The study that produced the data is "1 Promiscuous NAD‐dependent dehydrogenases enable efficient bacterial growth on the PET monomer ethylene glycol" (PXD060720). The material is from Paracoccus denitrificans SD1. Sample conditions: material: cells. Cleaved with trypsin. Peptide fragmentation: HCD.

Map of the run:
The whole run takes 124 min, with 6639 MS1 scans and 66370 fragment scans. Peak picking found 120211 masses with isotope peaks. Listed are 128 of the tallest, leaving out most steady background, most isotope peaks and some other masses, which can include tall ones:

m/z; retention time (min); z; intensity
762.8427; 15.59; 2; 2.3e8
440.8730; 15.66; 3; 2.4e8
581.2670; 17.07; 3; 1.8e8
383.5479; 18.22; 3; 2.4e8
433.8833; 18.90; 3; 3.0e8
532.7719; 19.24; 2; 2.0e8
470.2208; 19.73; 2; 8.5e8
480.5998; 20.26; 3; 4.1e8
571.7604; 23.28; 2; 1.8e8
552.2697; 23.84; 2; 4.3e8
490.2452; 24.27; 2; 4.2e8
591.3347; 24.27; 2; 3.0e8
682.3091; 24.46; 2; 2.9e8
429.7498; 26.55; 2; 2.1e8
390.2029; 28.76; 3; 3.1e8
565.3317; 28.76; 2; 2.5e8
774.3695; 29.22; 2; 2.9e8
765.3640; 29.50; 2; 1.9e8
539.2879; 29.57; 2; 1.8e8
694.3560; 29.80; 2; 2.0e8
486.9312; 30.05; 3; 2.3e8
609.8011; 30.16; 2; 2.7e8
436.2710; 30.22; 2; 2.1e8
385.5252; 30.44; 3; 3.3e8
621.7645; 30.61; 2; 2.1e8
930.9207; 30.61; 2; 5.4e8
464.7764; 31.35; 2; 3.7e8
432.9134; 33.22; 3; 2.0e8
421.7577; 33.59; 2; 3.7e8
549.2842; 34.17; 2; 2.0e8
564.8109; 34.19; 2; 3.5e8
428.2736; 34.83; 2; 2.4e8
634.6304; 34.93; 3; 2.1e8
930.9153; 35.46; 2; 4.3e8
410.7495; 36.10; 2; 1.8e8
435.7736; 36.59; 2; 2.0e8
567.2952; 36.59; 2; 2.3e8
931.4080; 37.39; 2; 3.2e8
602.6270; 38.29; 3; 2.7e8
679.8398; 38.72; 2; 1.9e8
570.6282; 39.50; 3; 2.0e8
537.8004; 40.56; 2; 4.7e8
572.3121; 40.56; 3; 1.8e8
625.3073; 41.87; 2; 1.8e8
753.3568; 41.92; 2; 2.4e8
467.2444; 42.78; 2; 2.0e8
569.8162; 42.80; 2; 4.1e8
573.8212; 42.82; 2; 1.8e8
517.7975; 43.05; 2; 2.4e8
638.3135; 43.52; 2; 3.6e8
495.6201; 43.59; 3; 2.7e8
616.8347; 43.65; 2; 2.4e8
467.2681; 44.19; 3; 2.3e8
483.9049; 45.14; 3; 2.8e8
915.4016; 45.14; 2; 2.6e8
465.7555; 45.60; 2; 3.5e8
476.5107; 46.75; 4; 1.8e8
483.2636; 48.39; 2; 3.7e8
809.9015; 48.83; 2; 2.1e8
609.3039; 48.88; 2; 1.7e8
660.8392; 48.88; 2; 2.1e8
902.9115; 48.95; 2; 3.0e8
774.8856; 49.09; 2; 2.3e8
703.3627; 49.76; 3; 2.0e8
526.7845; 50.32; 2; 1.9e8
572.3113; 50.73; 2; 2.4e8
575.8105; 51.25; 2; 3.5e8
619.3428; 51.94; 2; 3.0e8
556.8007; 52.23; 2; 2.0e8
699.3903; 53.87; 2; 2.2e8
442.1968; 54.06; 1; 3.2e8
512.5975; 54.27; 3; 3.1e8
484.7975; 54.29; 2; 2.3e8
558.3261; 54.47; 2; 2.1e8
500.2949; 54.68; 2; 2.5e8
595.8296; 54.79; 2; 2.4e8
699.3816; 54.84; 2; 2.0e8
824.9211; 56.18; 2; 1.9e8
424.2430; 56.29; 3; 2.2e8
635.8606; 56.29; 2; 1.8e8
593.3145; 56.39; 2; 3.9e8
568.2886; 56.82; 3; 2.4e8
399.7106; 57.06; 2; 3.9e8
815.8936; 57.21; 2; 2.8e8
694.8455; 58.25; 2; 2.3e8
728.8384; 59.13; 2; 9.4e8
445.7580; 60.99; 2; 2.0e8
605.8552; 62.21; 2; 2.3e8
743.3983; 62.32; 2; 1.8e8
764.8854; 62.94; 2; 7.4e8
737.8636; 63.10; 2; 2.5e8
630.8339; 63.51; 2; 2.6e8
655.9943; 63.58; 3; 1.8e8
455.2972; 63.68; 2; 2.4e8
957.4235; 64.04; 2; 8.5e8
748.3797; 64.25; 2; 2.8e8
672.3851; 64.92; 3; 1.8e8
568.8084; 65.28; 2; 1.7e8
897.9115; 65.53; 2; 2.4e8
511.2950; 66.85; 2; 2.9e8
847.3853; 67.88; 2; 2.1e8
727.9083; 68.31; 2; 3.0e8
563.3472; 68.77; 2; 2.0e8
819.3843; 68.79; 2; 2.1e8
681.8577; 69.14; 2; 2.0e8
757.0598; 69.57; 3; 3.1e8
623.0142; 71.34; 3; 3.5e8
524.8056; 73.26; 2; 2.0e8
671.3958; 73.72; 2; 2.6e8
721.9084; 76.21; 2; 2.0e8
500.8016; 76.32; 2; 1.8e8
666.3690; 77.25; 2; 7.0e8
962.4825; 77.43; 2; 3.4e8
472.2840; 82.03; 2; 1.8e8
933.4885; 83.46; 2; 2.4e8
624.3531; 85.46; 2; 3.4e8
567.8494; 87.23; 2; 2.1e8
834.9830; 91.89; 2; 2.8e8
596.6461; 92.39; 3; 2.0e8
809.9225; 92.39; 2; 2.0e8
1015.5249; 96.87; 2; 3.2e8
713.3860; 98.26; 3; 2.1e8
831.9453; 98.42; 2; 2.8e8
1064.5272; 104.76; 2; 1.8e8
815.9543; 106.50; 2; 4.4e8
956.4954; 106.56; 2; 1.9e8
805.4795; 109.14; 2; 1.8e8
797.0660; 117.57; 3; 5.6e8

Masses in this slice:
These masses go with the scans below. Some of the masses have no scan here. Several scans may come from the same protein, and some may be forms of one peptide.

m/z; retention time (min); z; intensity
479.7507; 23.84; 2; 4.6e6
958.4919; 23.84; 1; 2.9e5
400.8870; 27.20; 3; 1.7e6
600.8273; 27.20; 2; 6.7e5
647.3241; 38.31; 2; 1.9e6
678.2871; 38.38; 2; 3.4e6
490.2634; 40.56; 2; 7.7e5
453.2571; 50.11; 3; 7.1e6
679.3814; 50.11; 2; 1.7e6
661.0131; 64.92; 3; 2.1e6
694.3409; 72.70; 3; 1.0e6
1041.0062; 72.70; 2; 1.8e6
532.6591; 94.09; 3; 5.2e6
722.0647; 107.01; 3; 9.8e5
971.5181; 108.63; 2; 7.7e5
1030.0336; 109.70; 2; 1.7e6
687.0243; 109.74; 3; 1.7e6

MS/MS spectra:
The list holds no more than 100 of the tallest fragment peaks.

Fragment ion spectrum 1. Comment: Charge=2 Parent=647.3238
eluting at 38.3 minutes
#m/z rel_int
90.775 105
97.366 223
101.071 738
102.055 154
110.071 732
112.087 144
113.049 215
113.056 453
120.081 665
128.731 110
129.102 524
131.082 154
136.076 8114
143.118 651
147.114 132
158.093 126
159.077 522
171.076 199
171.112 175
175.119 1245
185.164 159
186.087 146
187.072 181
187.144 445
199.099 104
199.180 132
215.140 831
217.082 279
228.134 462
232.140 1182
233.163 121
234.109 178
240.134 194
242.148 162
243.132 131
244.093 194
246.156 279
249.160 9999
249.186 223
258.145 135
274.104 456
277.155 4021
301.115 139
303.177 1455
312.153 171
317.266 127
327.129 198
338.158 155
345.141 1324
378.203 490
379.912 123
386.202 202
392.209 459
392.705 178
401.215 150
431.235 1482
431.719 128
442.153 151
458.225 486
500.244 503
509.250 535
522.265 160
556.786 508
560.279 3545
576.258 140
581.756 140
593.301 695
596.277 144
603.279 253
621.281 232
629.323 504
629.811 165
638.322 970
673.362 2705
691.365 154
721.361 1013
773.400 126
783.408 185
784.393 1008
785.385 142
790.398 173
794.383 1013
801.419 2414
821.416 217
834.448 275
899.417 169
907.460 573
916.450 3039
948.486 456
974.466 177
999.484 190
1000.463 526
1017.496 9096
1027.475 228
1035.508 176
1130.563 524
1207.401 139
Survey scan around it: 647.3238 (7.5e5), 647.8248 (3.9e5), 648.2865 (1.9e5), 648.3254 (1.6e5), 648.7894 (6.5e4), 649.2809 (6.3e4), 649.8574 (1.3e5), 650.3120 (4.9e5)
Annotation: 175.119 (y1), 232.140 (y2), 303.177 (y3), 431.235 (y4), 560.279 (y5), 673.362 (y6), 801.419 (y7), 401.215 (y7^2+), 916.450 (y8), 1017.496 (y9), 509.250 (y9^2+), 277.155 (b2), 378.203 (b3), 621.281 (b5), 158.093 (y1-NH3), 783.408 (y7-H2O), 784.393 (y7-NH3), 392.209 (y7-H2O^2+), 392.705 (y7-NH3^2+), 899.417 (y8-NH3), 999.484 (y9-H2O), 1000.463 (y9-NH3), 500.244 (y9-H2O^2+), 556.786 (y10-H2O^2+), 603.279 (b5-H2O), 249.160 (a2), 638.322 (p-H2O^2+), 187.144 (LT-CO internal), 215.140 (LT internal), 217.082 (TD internal), 242.148 (QL internal), 243.132 (LE internal), 244.093 (DQ internal), 327.129 (TDQ-H2O internal), 345.141 (TDQ internal), 458.225 (LTDQ internal), 101.071 (Q immonium), 102.055 (E immonium), 112.087 (R-NH3 immonium), 136.076 (Y immonium)
Interpretation: YLTDQLEQAGR
Confidence: 0.99
Also possible: -
Source protein: Dihydropyrimidinase (Pden_4616, A1BAY5)

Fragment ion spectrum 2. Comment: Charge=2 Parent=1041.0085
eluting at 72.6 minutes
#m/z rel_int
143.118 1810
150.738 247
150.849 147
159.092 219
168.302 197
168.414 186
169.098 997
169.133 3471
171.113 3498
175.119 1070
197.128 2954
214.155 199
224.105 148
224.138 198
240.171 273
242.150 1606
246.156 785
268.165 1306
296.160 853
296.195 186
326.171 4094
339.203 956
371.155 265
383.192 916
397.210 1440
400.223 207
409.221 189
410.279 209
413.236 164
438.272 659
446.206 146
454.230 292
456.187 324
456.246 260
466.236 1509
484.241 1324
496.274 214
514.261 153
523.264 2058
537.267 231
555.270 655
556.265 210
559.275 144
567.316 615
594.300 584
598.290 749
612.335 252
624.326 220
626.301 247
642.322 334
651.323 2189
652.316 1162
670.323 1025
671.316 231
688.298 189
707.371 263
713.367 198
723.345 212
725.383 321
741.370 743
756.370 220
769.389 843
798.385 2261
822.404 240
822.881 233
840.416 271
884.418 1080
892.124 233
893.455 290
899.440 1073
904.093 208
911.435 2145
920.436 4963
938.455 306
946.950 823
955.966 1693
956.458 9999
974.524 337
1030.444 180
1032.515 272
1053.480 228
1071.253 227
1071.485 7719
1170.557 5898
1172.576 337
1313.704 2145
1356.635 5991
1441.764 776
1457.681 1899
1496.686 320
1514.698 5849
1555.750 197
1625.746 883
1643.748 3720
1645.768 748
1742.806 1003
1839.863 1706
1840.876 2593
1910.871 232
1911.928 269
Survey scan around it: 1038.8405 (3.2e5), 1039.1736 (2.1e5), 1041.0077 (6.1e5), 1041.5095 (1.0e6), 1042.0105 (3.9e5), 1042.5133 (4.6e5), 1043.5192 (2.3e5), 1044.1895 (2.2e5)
Annotation: 175.119 (y1), 246.156 (y2), 409.221 (y3), 466.236 (y4), 523.264 (y5), 594.300 (y6), 651.323 (y7), 798.385 (y8), 899.440 (y9), 956.458 (y10), 1071.485 (y11), 1170.557 (y12), 1356.635 (y13), 1457.681 (y14), 1514.698 (y15), 1643.748 (y16), 1742.806 (y17), 1839.863 (y18), 920.436 (y18^2+), 955.966 (y19^2+), 171.113 (b2), 242.150 (b3), 339.203 (b4), 438.272 (b5), 567.316 (b6), 624.326 (b7), 725.383 (b8), 938.455 (y10-H2O), 1053.480 (y11-H2O), 1496.686 (y15-H2O), 1625.746 (y16-H2O), 911.435 (y18-H2O^2+), 946.950 (y19-H2O^2+), 224.138 (b3-H2O), 707.371 (b8-H2O), 893.455 (b9-H2O), 143.118 (a2), 214.155 (a3), 410.279 (a5), 169.098 (AP internal), 169.133 (PV-CO internal), 197.128 (PV internal), 268.165 (VAP internal), 326.171 (PVE internal), 383.192 (PVEG internal), 397.210 (APVE internal), 484.241 (PVEGT internal), 670.323 (PVEGTW internal), 159.092 (W immonium), 1840.876 (y18 isotope)
Interpretation: AVAPVEGTWVDGTFGAGGYAR
Confidence: 0.99
Also possible: -
Source protein: Ribosomal RNA small subunit methyltransferase H (rsmH, A1AZK1)

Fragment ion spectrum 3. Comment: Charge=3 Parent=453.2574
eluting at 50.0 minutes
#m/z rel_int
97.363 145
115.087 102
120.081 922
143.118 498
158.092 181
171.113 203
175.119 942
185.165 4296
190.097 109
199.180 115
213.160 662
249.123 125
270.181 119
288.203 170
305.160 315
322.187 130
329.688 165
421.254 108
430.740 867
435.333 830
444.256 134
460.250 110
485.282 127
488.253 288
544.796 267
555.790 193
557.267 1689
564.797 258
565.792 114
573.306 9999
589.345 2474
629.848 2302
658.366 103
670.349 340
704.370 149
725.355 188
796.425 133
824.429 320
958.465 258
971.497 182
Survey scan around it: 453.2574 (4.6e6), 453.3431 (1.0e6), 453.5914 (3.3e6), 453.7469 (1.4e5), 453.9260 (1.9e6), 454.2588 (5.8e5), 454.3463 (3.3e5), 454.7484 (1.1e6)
Annotation: 175.119 (y1), 322.187 (y2), 421.254 (y3), 589.345 (y5), 704.370 (y6), 430.740 (y7^2+), 488.253 (y8^2+), 544.796 (y9^2+), 573.306 (y10^2+), 629.848 (y11^2+), 213.160 (b2), 270.181 (b3), 158.092 (y1-NH3), 305.160 (y2-NH3), 958.465 (y8-NH3), 564.797 (y10-NH3^2+), 460.250 (b9-H2O^2+), 185.165 (a2), 143.118 (IG-CO internal), 171.113 (IG internal), 120.081 (F immonium)
Interpretation: VIGIDRDPAVFR
Confidence: 0.99
Also possible: -
Source protein: Ribosomal RNA small subunit methyltransferase H (rsmH, A1AZK1)

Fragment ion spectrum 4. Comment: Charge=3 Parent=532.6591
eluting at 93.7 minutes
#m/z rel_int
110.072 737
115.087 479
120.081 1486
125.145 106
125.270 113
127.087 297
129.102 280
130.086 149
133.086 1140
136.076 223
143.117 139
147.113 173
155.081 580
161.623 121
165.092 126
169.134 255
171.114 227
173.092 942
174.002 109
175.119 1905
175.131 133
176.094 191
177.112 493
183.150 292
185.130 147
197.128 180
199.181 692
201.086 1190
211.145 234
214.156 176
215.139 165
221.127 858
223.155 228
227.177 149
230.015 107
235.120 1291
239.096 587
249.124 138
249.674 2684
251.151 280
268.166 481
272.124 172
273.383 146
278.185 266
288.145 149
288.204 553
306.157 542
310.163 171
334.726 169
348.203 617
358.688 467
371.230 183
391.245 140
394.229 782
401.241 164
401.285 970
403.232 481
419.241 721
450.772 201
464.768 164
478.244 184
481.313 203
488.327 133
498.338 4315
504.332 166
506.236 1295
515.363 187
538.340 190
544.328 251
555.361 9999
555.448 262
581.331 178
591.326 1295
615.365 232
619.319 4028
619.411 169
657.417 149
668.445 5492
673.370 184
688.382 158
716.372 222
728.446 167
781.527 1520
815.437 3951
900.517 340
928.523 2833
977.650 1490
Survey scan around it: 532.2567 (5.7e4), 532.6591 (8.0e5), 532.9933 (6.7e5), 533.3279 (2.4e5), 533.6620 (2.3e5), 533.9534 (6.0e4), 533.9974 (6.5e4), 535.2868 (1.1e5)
Annotation: 175.119 (y1), 288.204 (y2), 401.285 (y3), 498.338 (y4), 249.674 (y4^2+), 555.361 (y5), 278.185 (y5^2+), 668.445 (y6), 334.726 (y6^2+), 781.527 (y7), 977.650 (y9), 201.086 (b2), 272.124 (b3), 506.236 (b5), 619.319 (b6), 310.163 (b6^2+), 716.372 (b7), 358.688 (b7^2+), 815.437 (b8), 928.523 (b9), 464.768 (b9^2+), 481.313 (y4-NH3), 538.340 (y5-NH3), 173.092 (a2), 478.244 (a5), 591.326 (a6), 127.087 (GP-CO internal), 143.117 (LG-CO internal), 155.081 (GP internal), 169.134 (PV-CO internal), 171.114 (LG internal), 183.150 (IP-CO internal), 197.128 (PV internal), 199.181 (LL-CO internal), 211.145 (IP internal), 223.155 (HI-CO internal), 227.177 (LL internal), 235.120 (PH internal), 251.151 (HI internal), 268.166 (LGP internal), 306.157 (APH internal), 348.203 (PHI internal), 419.241 (APHI internal), 110.072 (H immonium)
Interpretation: AEAPHIPVLLGPLLR
Confidence: 0.99
Also possible: -
Source protein: Ribosomal RNA small subunit methyltransferase H (rsmH, A1AZK1)

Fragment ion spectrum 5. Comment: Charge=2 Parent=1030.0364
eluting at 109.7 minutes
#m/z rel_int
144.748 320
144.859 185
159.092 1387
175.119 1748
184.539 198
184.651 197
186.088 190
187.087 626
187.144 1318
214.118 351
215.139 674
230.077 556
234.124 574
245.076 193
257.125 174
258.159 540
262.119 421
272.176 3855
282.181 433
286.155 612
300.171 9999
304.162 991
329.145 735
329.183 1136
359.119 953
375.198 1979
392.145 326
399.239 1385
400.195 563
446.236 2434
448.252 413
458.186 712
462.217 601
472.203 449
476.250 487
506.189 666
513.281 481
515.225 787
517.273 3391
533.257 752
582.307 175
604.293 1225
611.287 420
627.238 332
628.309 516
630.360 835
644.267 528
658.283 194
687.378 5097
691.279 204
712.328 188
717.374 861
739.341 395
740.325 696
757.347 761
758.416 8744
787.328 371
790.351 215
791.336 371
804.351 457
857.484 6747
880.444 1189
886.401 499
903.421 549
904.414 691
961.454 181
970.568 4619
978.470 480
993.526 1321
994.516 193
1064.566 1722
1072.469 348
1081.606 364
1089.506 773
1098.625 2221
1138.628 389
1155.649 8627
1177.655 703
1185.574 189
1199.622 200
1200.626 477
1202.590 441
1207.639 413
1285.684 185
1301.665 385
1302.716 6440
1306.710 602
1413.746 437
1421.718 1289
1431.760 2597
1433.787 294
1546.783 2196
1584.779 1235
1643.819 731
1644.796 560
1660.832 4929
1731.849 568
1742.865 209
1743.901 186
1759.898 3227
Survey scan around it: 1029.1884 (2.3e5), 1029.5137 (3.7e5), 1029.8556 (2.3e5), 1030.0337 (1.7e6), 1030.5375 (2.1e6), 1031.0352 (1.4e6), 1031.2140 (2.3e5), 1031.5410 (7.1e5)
Annotation: 175.119 (y1), 304.162 (y2), 375.198 (y3), 446.236 (y4), 517.273 (y5), 630.360 (y6), 687.378 (y7), 758.416 (y8), 857.484 (y9), 970.568 (y10), 1098.625 (y11), 1155.649 (y12), 1302.716 (y13), 1431.760 (y14), 1546.783 (y15), 1660.832 (y16), 1759.898 (y17), 300.171 (b2), 399.239 (b3), 513.281 (b4), 628.309 (b5), 757.347 (b6), 904.414 (b7), 1089.506 (b9), 1202.590 (b10), 1081.606 (y11-NH3), 1138.628 (y12-NH3), 1285.684 (y13-NH3), 1413.746 (y14-H2O), 1742.865 (y17-NH3), 611.287 (b5-NH3), 739.341 (b6-H2O), 740.325 (b6-NH3), 886.401 (b7-H2O), 1072.469 (b9-NH3), 272.176 (a2), 186.088 (GQ internal), 214.118 (VN internal), 230.077 (ND internal), 245.076 (DE internal), 258.159 (WV-CO internal), 286.155 (WV internal), 329.145 (VND internal), 359.119 (NDE internal), 392.145 (DEF internal), 400.195 (WVN internal), 458.186 (VNDE internal), 506.189 (NDEF internal), 515.225 (WVND internal), 159.092 (W immonium)
Interpretation: IWVNDEFGQLVAGLAAAER
Confidence: 0.99
Also possible: -
Source protein: Ribosomal RNA small subunit methyltransferase H (rsmH, A1AZK1)
Likely co-fragmented peptide: TLNFYDELALYIAAGEEK (2+, m/z 1030.52): 215.139 (b2), 329.183 (b3), 462.217 (y4), 476.250 (b4), 533.257 (y5), 604.293 (y6), 717.374 (y7), 880.444 (y8), 993.526 (y9), 1064.566 (y10), 1421.718 (y13), 1584.779 (y14), 1731.849 (y15)

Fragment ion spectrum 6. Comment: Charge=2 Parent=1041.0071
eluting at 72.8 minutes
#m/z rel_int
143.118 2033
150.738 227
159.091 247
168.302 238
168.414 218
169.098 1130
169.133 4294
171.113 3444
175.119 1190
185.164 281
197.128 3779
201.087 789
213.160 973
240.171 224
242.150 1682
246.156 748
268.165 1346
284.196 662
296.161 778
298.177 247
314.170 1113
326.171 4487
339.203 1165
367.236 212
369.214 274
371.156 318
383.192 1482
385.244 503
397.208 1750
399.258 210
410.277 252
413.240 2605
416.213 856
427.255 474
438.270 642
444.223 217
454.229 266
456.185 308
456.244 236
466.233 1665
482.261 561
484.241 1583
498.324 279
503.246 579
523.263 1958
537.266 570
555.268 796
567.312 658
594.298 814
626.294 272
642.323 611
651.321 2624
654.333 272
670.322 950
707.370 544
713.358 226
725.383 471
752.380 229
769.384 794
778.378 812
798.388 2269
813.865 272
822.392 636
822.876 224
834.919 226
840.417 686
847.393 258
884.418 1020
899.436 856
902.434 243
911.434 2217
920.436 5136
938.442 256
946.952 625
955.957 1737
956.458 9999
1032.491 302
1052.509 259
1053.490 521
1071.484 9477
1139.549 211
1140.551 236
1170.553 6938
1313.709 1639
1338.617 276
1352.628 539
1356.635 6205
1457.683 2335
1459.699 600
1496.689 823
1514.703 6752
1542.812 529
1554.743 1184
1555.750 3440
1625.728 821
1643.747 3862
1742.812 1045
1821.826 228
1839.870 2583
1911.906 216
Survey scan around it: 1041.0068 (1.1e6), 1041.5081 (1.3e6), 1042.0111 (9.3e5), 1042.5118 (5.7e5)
Same precursor as scan 2 and at about the same time. The peaks in common include that scan's y13, y14, y15, y16, y17, y18, y18^2+ and y19^2+.
Annotation: 175.119 (y1), 246.156 (y2), 523.263 (y5), 594.298 (y6), 651.321 (y7), 798.388 (y8), 899.436 (y9), 956.458 (y10), 1071.484 (y11), 1170.553 (y12), 1356.635 (y13), 1457.683 (y14), 1514.703 (y15), 1643.747 (y16), 1742.812 (y17), 1839.870 (y18), 920.436 (y18^2+), 955.957 (y19^2+), 171.113 (b2), 242.150 (b3), 339.203 (b4), 438.270 (b5), 567.312 (b6), 725.383 (b8), 938.442 (y10-H2O), 1338.617 (y13-H2O), 1496.689 (y15-H2O), 1625.728 (y16-H2O), 813.865 (y16-NH3^2+), 911.434 (y18-H2O^2+), 946.952 (y19-H2O^2+), 707.370 (b8-H2O), 143.118 (a2), 410.277 (a5), 1032.491 (p-NH3^2+), 169.098 (AP internal), 169.133 (PV-CO internal), 197.128 (PV internal), 268.165 (VAP internal), 326.171 (PVE internal), 367.236 (VAPV internal), 383.192 (PVEG internal), 397.208 (APVE internal), 444.223 (GTWV internal), 484.241 (PVEGT internal), 670.322 (PVEGTW internal), 159.091 (W immonium)
Interpretation: AVAPVEGTWVDGTFGAGGYAR
Confidence: 0.99
Also possible: -
Source protein: Ribosomal RNA small subunit methyltransferase H (rsmH, A1AZK1)
Likely co-fragmented peptide: VLAEIPVGVEPEGMGVSPDGK (2+, m/z 1040.54): 213.160 (b2), 284.196 (b3), 413.240 (b4), 416.213 (y4), 503.246 (y5), 847.393 (y9), 1554.743 (y16)

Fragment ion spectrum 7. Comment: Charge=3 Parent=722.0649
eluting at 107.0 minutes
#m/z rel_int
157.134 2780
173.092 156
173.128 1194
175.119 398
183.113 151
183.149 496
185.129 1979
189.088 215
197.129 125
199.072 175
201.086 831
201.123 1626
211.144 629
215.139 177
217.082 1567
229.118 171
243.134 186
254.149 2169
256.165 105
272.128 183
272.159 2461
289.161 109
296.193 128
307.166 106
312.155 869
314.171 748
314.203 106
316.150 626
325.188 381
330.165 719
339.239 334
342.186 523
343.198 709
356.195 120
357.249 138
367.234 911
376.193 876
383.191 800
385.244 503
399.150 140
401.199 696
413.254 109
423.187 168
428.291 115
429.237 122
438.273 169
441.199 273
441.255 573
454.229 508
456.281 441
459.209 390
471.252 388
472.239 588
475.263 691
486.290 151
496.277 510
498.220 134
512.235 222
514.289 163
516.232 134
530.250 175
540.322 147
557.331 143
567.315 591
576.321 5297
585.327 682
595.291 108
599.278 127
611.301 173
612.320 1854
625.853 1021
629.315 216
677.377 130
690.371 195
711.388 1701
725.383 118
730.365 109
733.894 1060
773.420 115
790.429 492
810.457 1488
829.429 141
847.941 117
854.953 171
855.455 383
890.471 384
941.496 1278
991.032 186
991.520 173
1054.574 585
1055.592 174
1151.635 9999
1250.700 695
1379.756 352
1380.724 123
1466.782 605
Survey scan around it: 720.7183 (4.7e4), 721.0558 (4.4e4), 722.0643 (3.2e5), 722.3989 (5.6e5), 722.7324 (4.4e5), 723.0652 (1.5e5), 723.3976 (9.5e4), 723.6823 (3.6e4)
Annotation: 175.119 (y1), 289.161 (y2), 376.193 (y3), 475.263 (y4), 612.320 (y5), 711.388 (y6), 356.195 (y6^2+), 810.457 (y7), 941.496 (y8), 471.252 (y8^2+), 1054.574 (y9), 1151.635 (y10), 576.321 (y10^2+), 1250.700 (y11), 625.853 (y11^2+), 1379.756 (y12), 690.371 (y12^2+), 1466.782 (y13), 733.894 (y13^2+), 790.429 (y14^2+), 854.953 (y15^2+), 890.471 (y16^2+), 185.129 (b2), 272.159 (b3), 385.244 (b4), 456.281 (b5), 585.327 (b6), 595.291 (y5-NH3), 725.383 (y13-NH3^2+), 254.149 (b3-H2O), 367.234 (b4-H2O), 438.273 (b5-H2O), 567.315 (b6-H2O), 157.134 (a2), 357.249 (a4), 557.331 (a6), 173.092 (AE-CO internal), 173.128 (IS-CO internal), 183.113 (IS-H2O internal), 183.149 (PL-CO internal), 189.088 (SE-CO internal), 197.129 (VP internal), 199.072 (SE-H2O internal), 201.086 (AE internal), 201.123 (IS internal), 211.144 (PL internal), 215.139 (EL-CO internal), 217.082 (SE internal), 229.118 (EV internal), 243.134 (EL internal), 312.155 (ELS-H2O internal), 314.171 (LAE internal), 316.150 (SEV internal), 330.165 (ELS internal), 342.186 (PLM internal), 441.255 (VPLM internal), 459.209 (ELSE internal), 540.322 (PLMVV internal), 677.377 (PLMVVH internal)
Interpretation: AISLAELSEVPLMVVHVSNR
Confidence: 0.99
Also possible: -
Source protein: Dihydropyrimidinase (Pden_4616, A1BAY5)

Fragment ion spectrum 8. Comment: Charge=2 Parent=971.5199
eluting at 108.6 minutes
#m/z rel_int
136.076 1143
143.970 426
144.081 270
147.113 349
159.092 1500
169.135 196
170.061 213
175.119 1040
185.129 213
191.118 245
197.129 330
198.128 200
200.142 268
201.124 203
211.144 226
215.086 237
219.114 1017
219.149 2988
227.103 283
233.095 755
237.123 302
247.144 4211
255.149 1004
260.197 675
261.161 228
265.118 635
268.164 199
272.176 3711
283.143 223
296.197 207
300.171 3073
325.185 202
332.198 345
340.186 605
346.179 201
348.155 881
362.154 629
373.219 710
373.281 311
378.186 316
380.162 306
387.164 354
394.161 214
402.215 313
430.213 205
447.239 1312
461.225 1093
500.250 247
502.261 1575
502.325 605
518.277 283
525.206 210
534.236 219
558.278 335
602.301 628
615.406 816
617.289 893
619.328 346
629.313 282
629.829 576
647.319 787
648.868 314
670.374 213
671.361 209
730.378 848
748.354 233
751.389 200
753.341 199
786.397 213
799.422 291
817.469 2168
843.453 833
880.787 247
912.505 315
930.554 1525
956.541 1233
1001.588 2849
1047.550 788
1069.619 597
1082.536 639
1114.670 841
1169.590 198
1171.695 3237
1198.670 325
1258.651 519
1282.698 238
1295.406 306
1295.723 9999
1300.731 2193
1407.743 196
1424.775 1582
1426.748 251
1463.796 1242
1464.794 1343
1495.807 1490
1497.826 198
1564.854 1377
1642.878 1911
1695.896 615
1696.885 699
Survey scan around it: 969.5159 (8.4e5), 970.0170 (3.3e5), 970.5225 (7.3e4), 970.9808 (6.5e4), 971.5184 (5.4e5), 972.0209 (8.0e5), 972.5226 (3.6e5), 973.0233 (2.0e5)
Annotation: 147.113 (y1), 260.197 (y2), 373.281 (y3), 502.325 (y4), 615.406 (y5), 817.469 (y7), 930.554 (y8), 1001.588 (y9), 1114.670 (y10), 1171.695 (y11), 1300.731 (y12), 1463.796 (y13), 1564.854 (y14), 1695.896 (y15), 247.144 (b2), 378.186 (b3), 461.225 (b4-H2O), 219.149 (a2), 362.154 (FMT-H2O internal), 380.162 (FMT internal), 394.161 (TYE internal), 525.206 (MTYE internal), 136.076 (Y immonium), 1464.794 (y13 isotope), 1696.885 (y15 isotope)
Interpretation: VFMTYEGLALSDLELLK
Confidence: 0.99
Also possible: -
Source protein: Dihydropyrimidinase (Pden_4616, A1BAY5)
Likely co-fragmented peptide: WLFAEPEILILDEPTR (2+, m/z 971.52): 175.119 (y1), 300.171 (b2), 373.219 (y3), 447.239 (b3), 502.261 (y4), 518.277 (b4), 617.289 (y5), 647.319 (b5), 730.378 (y6), 843.453 (y7), 956.541 (y8), 1069.619 (y9), 1198.670 (y10), 1295.723 (y11), 1495.807 (y13), 1642.878 (y14)

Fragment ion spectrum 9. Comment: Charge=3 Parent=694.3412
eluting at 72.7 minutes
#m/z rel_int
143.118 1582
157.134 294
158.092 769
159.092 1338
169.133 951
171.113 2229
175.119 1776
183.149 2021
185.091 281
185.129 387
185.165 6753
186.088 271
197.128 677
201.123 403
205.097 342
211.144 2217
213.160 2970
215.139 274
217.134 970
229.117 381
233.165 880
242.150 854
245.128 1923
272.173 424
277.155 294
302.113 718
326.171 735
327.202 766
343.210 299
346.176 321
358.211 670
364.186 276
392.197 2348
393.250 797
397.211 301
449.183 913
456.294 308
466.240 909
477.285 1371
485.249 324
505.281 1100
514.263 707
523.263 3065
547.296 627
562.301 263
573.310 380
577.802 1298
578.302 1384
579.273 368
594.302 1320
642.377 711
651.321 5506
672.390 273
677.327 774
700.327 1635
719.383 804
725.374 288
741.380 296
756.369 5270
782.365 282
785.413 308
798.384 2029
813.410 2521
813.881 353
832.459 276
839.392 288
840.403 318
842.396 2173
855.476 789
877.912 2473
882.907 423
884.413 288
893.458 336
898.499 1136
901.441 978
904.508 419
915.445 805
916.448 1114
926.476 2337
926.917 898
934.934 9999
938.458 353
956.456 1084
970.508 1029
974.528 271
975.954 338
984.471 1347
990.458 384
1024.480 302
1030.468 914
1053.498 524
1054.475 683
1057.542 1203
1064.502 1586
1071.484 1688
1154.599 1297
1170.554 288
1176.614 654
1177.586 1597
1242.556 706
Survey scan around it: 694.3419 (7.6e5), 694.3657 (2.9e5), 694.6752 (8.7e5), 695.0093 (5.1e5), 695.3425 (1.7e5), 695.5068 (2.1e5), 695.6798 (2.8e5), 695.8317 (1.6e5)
The same neutral mass as scan 2, in a different charge state and at about the same time. Recurring here: that scan's y4, y5, y6, y7, y8, y10, y11 and y12.
Annotation: 175.119 (y1), 466.240 (y4), 523.263 (y5), 594.302 (y6), 651.321 (y7), 798.384 (y8), 956.456 (y10), 1071.484 (y11), 1170.554 (y12), 171.113 (b2), 242.150 (b3), 725.374 (b8), 158.092 (y1-NH3), 392.197 (y3-NH3), 893.458 (b9-H2O), 143.118 (a2), 186.088 (GAG internal), 326.171 (PVE internal), 397.211 (APVE internal), 159.092 (W immonium)
Interpretation: AVAPVEGTWVDGTFGAGGYAR
Confidence: 0.99
Also possible: -
Source protein: Ribosomal RNA small subunit methyltransferase H (rsmH, A1AZK1)

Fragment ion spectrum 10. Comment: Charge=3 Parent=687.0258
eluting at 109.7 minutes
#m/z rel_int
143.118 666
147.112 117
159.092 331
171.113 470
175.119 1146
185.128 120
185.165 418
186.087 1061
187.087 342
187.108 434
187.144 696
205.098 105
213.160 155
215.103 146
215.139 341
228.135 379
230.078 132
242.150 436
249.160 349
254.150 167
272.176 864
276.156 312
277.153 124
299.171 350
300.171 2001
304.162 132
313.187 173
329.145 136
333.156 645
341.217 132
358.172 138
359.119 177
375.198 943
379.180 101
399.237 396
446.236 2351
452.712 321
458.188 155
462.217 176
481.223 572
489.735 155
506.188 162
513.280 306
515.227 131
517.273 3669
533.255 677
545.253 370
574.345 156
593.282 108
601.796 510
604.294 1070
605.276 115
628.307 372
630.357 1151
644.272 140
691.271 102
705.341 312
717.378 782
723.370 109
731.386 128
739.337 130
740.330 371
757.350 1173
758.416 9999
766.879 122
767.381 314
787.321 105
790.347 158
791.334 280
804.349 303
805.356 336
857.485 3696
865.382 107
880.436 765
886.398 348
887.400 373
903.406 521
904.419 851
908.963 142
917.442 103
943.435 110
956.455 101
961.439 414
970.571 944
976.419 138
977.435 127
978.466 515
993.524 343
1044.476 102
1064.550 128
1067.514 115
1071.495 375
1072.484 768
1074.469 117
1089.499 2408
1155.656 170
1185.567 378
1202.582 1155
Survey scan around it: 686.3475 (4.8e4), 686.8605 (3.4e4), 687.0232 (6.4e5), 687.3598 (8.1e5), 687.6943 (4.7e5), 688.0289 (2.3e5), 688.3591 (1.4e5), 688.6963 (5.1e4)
Same neutral mass as scan 5, at another charge and at about the same time. Shared peaks include that scan's y3, y4, y5, y6, y8, y9, y10 and y12.
Annotation: 175.119 (y1), 304.162 (y2), 375.198 (y3), 446.236 (y4), 517.273 (y5), 630.357 (y6), 758.416 (y8), 857.485 (y9), 970.571 (y10), 1155.656 (y12), 300.171 (b2), 399.237 (b3), 513.280 (b4), 628.307 (b5), 757.350 (b6), 904.419 (b7), 961.439 (b8), 1089.499 (b9), 1202.582 (b10), 358.172 (y3-NH3), 739.337 (b6-H2O), 740.330 (b6-NH3), 887.400 (b7-NH3), 943.435 (b8-H2O), 1071.495 (b9-H2O), 1185.567 (b10-NH3), 272.176 (a2), 143.118 (VA-CO internal), 171.113 (VA internal), 185.128 (LA internal), 185.165 (LV-CO internal), 186.087 (GQ internal), 205.098 (FG internal), 213.160 (LV internal), 228.135 (VAG internal), 230.078 (ND internal), 242.150 (QL internal), 299.171 (GQL internal), 313.187 (AGLA internal), 329.145 (VND internal), 333.156 (FGQ internal), 341.217 (QLV internal), 359.119 (NDE internal), 458.188 (VNDE internal), 506.188 (NDEF internal), 515.227 (WVND internal), 159.092 (W immonium)
Interpretation: IWVNDEFGQLVAGLAAAER
Confidence: 0.99
Also possible: -
Source protein: Ribosomal RNA small subunit methyltransferase H (rsmH, A1AZK1)
Likely co-fragmented peptide: TLNFYDELALYIAAGEEK (3+, m/z 687.35): 147.112 (y1), 215.139 (b2), 276.156 (y2), 462.217 (y4), 533.255 (y5), 604.294 (y6), 717.378 (y7), 880.436 (y8), 993.524 (y9)

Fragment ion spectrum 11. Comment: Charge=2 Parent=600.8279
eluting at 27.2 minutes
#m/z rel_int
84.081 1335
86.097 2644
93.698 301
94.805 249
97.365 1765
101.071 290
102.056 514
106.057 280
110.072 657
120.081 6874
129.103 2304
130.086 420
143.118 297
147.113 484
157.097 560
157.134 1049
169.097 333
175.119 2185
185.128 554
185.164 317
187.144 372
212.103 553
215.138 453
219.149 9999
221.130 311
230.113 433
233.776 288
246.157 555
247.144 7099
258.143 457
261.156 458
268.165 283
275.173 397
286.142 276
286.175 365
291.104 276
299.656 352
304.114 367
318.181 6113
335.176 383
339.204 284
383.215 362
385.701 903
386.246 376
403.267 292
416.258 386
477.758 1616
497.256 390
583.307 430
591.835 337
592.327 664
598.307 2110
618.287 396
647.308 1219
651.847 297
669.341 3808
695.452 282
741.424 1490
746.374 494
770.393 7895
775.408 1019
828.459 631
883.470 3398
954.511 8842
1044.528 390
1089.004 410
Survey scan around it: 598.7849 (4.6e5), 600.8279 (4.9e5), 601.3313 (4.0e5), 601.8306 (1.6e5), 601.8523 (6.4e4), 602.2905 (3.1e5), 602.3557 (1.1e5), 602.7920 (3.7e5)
Annotation: 175.119 (y1), 246.157 (y2), 383.215 (y3), 497.256 (y4), 598.307 (y5), 299.656 (y5^2+), 669.341 (y6), 335.176 (y6^2+), 770.393 (y7), 385.701 (y7^2+), 883.470 (y8), 954.511 (y9), 477.758 (y9^2+), 247.144 (b2), 318.181 (b3), 219.149 (a2), 157.134 (AL-CO internal), 185.128 (AL internal), 187.144 (LT-CO internal), 215.138 (LT internal), 268.165 (ALT-H2O internal), 286.175 (ALT internal), 86.097 (L/I immonium), 110.072 (H immonium), 120.081 (F immonium)
Interpretation: FVALTATNHAR
Confidence: 0.99
Also possible: -
Source protein: Dihydropyrimidinase (Pden_4616, A1BAY5)

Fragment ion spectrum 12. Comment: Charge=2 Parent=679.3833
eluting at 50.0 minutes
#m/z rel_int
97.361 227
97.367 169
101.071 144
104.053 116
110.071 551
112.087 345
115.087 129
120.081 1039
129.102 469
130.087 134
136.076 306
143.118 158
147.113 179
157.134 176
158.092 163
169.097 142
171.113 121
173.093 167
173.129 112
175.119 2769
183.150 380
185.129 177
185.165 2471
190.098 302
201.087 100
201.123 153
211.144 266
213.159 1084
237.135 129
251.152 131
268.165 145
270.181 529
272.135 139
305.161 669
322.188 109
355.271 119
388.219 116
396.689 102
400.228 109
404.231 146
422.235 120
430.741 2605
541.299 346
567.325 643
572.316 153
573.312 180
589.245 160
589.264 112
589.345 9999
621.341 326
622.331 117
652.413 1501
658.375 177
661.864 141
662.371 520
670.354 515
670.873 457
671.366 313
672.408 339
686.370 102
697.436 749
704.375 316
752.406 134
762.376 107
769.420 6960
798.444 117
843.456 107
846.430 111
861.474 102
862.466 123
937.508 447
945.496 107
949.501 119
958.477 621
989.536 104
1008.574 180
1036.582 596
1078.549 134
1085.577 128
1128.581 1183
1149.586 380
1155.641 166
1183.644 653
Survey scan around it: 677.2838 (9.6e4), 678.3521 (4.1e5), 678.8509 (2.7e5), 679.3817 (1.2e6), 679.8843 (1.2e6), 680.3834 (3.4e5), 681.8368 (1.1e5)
Same neutral mass as scan 3, in a different charge state and at about the same time. Shared peaks include scan 3's b2, b3, y1, y2, y5, y6, y7^2+ and y10^2+.
Annotation: 175.119 (y1), 322.188 (y2), 589.345 (y5), 704.375 (y6), 430.741 (y7^2+), 573.312 (y10^2+), 213.159 (b2), 270.181 (b3), 769.420 (b7), 937.508 (b9), 1036.582 (b10), 1183.644 (b11), 158.092 (y1-NH3), 305.161 (y2-NH3), 404.231 (y3-NH3), 572.316 (y5-NH3), 958.477 (y8-NH3), 1128.581 (y10-NH3), 621.341 (y11-NH3^2+), 185.165 (a2), 670.873 (p-NH3^2+), 143.118 (IG-CO internal), 169.097 (PA internal), 171.113 (IG internal), 268.165 (PAV internal), 272.135 (DR internal), 112.087 (R-NH3 immonium), 120.081 (F immonium)
Interpretation: VIGIDRDPAVFR
Confidence: 0.99
Also possible: -
Source protein: Ribosomal RNA small subunit methyltransferase H (rsmH, A1AZK1)

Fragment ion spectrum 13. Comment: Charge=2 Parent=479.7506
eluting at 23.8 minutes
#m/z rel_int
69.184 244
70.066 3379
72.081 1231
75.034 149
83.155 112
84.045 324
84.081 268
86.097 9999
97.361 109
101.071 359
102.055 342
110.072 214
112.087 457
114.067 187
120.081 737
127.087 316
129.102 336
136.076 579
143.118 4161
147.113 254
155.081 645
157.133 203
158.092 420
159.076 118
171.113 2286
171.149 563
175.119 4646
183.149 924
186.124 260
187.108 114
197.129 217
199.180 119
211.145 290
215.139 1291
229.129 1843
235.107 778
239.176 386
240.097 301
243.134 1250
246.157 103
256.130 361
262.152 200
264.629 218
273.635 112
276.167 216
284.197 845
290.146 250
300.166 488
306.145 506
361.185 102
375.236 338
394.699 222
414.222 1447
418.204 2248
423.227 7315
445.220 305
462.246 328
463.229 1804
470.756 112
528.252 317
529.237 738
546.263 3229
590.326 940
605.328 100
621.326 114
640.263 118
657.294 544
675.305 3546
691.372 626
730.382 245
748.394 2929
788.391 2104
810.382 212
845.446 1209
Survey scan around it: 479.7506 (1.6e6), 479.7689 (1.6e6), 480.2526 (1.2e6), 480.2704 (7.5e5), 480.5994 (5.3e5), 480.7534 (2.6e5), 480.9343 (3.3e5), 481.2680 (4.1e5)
Annotation: 175.119 (y1), 290.146 (y2), 361.185 (y3), 418.204 (y4), 546.263 (y5), 273.635 (y5^2+), 675.305 (y6), 788.391 (y7), 394.699 (y7^2+), 171.113 (b2), 284.197 (b3), 158.092 (y1-NH3), 528.252 (y5-H2O), 529.237 (y5-NH3), 264.629 (y5-H2O^2+), 657.294 (y6-H2O), 143.118 (a2), 215.139 (LE-CO internal), 243.134 (LE internal), 84.045 (E-H2O immonium), 86.097 (L/I immonium), 101.071 (Q immonium), 102.055 (E immonium), 112.087 (R-NH3 immonium)
Interpretation: GLLEQGADR
Confidence: 0.99
Also possible: -
Source protein: Ribosomal RNA small subunit methyltransferase H (rsmH, A1AZK1)
Likely co-fragmented peptide: LPGTSQLSR (2+, m/z 479.77): 211.145 (b2), 262.152 (y2), 375.236 (y3), 590.326 (y5), 691.372 (y6), 748.394 (y7), 845.446 (y8)

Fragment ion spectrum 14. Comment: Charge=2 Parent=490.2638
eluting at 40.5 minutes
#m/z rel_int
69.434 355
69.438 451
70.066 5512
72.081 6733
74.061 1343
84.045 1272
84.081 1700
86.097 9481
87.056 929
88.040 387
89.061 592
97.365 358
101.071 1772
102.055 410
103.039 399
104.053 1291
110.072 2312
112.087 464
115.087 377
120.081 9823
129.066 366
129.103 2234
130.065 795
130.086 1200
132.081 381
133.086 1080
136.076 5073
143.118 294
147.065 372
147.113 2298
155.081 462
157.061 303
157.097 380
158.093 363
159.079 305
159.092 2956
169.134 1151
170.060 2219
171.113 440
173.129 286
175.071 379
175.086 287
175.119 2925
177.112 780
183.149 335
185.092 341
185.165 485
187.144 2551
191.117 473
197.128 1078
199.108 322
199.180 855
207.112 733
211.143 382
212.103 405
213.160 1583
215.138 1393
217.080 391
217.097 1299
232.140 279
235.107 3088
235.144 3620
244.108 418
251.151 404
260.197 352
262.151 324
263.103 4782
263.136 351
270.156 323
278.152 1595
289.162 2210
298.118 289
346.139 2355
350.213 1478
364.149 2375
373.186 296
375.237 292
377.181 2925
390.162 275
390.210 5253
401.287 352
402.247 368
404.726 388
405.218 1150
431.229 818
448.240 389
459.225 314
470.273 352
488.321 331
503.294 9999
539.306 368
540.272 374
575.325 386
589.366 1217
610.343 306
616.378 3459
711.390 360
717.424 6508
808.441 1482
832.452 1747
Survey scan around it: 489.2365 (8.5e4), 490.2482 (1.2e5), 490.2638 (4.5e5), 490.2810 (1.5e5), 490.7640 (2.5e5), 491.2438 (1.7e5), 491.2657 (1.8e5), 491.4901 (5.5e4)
Annotation: 175.119 (y1), 232.140 (y2), 289.162 (y3), 390.210 (y4), 503.294 (y5), 616.378 (y6), 717.424 (y7), 832.452 (y8), 263.103 (b2), 364.149 (b3), 158.093 (y1-NH3), 373.186 (y4-NH3), 350.213 (y7-H2O^2+), 346.139 (b3-H2O), 459.225 (b4-H2O), 235.107 (a2), 187.144 (TI-CO internal), 197.128 (TI-H2O internal), 215.138 (TI internal), 217.080 (DT internal), 74.061 (T immonium), 86.097 (L/I immonium), 88.040 (D immonium), 112.087 (R-NH3 immonium), 120.081 (F immonium)
Interpretation: FDTIITGGR
Confidence: 0.99
Also possible: -
Source protein: Dihydropyrimidinase (Pden_4616, A1BAY5)

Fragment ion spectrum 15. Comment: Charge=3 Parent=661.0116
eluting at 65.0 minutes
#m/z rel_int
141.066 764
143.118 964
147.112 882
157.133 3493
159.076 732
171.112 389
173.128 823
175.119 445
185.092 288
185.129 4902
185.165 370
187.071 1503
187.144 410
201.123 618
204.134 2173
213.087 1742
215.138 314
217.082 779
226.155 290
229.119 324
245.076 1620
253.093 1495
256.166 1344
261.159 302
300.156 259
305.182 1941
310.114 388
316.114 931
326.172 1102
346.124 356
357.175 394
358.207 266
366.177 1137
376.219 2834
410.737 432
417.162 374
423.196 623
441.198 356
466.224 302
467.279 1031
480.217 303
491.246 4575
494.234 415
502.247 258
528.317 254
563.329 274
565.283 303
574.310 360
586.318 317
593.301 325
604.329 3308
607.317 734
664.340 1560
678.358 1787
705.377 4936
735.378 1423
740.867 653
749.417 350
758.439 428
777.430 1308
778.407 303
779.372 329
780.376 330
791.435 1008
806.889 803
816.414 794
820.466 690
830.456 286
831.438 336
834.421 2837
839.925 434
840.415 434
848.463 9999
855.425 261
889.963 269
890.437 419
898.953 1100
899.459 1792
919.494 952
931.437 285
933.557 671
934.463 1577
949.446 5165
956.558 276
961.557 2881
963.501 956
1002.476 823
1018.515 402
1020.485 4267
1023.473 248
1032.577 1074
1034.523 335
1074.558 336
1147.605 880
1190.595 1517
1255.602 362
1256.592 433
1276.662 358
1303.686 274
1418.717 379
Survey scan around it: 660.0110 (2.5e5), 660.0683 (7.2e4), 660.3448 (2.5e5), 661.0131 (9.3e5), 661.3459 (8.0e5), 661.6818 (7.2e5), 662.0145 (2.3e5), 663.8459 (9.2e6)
Annotation: 147.112 (y1), 204.134 (y2), 305.182 (y3), 376.219 (y4), 491.246 (y5), 604.329 (y6), 705.377 (y7), 834.421 (y8), 949.446 (y9), 1020.485 (y10), 1190.595 (y12), 1303.686 (y13), 1418.717 (y14), 806.889 (y16^2+), 898.953 (y18^2+), 934.463 (y19^2+), 185.129 (b2), 256.166 (b3), 563.329 (b6), 678.358 (b7), 791.435 (b8), 848.463 (b9), 961.557 (b10), 1032.577 (b11), 1147.605 (b12), 574.310 (b12^2+), 1276.662 (b13), 358.207 (y4-H2O), 586.318 (y6-H2O), 816.414 (y8-H2O), 931.437 (y9-H2O), 466.224 (y9-H2O^2+), 1002.476 (y10-H2O), 890.437 (y18-NH3^2+), 830.456 (b9-H2O), 157.133 (a2), 820.466 (a9), 933.557 (a10), 141.066 (TG-H2O internal), 143.118 (LG-CO internal), 159.076 (TG internal), 171.112 (LG internal), 187.071 (AD internal), 187.144 (TI-CO internal), 201.123 (DL-CO internal), 215.138 (TI internal), 217.082 (DE-CO internal), 229.119 (DL internal), 245.076 (DE internal), 253.093 (HD internal), 300.156 (IAD internal), 310.114 (GHD internal), 316.114 (ADE internal), 346.124 (DET internal), 357.175 (GIAD internal), 366.177 (HDL internal), 417.162 (ADET internal), 423.196 (LGHD internal), 899.459 (y18^2+ isotope)
Interpretation: IAALGHDLGIADETIDATGK
Confidence: 0.99
Also possible: -
Source protein: Dihydropyrimidinase (Pden_4616, A1BAY5)

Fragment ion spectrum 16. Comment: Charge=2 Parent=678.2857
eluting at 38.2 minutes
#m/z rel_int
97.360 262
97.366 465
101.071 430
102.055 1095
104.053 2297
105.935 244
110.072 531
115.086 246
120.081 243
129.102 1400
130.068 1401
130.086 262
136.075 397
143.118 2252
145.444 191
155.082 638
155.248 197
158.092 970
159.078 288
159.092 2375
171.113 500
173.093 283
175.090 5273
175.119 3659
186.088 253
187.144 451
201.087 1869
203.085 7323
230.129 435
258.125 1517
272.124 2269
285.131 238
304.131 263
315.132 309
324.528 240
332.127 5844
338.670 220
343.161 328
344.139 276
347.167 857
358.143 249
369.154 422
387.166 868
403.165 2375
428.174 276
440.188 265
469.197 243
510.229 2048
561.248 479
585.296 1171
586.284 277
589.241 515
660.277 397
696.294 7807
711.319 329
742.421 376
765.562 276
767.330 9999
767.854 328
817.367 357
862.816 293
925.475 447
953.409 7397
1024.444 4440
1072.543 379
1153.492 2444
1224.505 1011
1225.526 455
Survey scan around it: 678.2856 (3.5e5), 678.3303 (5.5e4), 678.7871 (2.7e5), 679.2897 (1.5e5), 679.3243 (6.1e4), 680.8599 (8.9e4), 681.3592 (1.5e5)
Annotation: 175.119 (y1), 347.167 (y3), 510.229 (y4), 696.294 (y6), 767.330 (y7), 953.409 (y8), 1024.444 (y9), 1153.492 (y10), 203.085 (b2), 332.127 (b3), 403.165 (b4), 589.241 (b5), 660.277 (b6), 158.092 (y1-NH3), 175.090 (a2), 304.131 (a3), 561.248 (a5), 173.093 (AE-CO internal), 201.087 (AE internal), 230.129 (AW-CO internal), 258.125 (AW internal), 272.124 (AEA internal), 369.154 (EAW-H2O internal), 387.166 (EAW internal), 102.055 (E immonium), 104.053 (M immonium), 136.075 (Y immonium), 159.092 (W immonium)
Interpretation: MAEAWAGEYGDR
Confidence: 0.99
Also possible: -
Source protein: Ribosomal RNA small subunit methyltransferase H (rsmH, A1AZK1)

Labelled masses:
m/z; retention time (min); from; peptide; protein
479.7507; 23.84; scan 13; GLLEQGADR; rsmH
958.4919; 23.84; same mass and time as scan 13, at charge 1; GLLEQGADR; rsmH
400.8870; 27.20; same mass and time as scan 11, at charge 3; FVALTATNHAR; Dihydropyrimidinase (A1BAY5)
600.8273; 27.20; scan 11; FVALTATNHAR; Dihydropyrimidinase (A1BAY5)
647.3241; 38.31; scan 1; YLTDQLEQAGR; Dihydropyrimidinase (A1BAY5)
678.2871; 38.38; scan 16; MAEAWAGEYGDR; rsmH
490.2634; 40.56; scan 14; FDTIITGGR; Dihydropyrimidinase (A1BAY5)
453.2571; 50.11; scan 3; VIGIDRDPAVFR; rsmH
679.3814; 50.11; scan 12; VIGIDRDPAVFR; rsmH
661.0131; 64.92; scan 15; IAALGHDLGIADETIDATGK; Dihydropyrimidinase (A1BAY5)
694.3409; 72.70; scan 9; AVAPVEGTWVDGTFGAGGYAR; rsmH
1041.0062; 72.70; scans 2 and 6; AVAPVEGTWVDGTFGAGGYAR; rsmH
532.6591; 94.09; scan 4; AEAPHIPVLLGPLLR; rsmH
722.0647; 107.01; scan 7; AISLAELSEVPLMVVHVSNR; Dihydropyrimidinase (A1BAY5)
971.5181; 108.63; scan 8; VFMTYEGLALSDLELLK; Dihydropyrimidinase (A1BAY5)
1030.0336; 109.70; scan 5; IWVNDEFGQLVAGLAAAER; rsmH
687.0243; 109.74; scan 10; IWVNDEFGQLVAGLAAAER; rsmH

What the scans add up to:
- Scans 1, 7, 8, 11, 14 and 15: 6 peptides of Dihydropyrimidinase (Pden_4616, A1BAY5). These scans cover residues 4-12, 31-50, 154-170, 194-204, 226-245 and 370-380 of its 466 residues.
- Scans 2, 3, 4, 5, 6, 9, 10, 12, 13 and 16: 6 peptides of Ribosomal RNA small subunit methyltransferase H (rsmH, A1AZK1). These scans cover residues 2-70 and 201-219 of its 322 residues.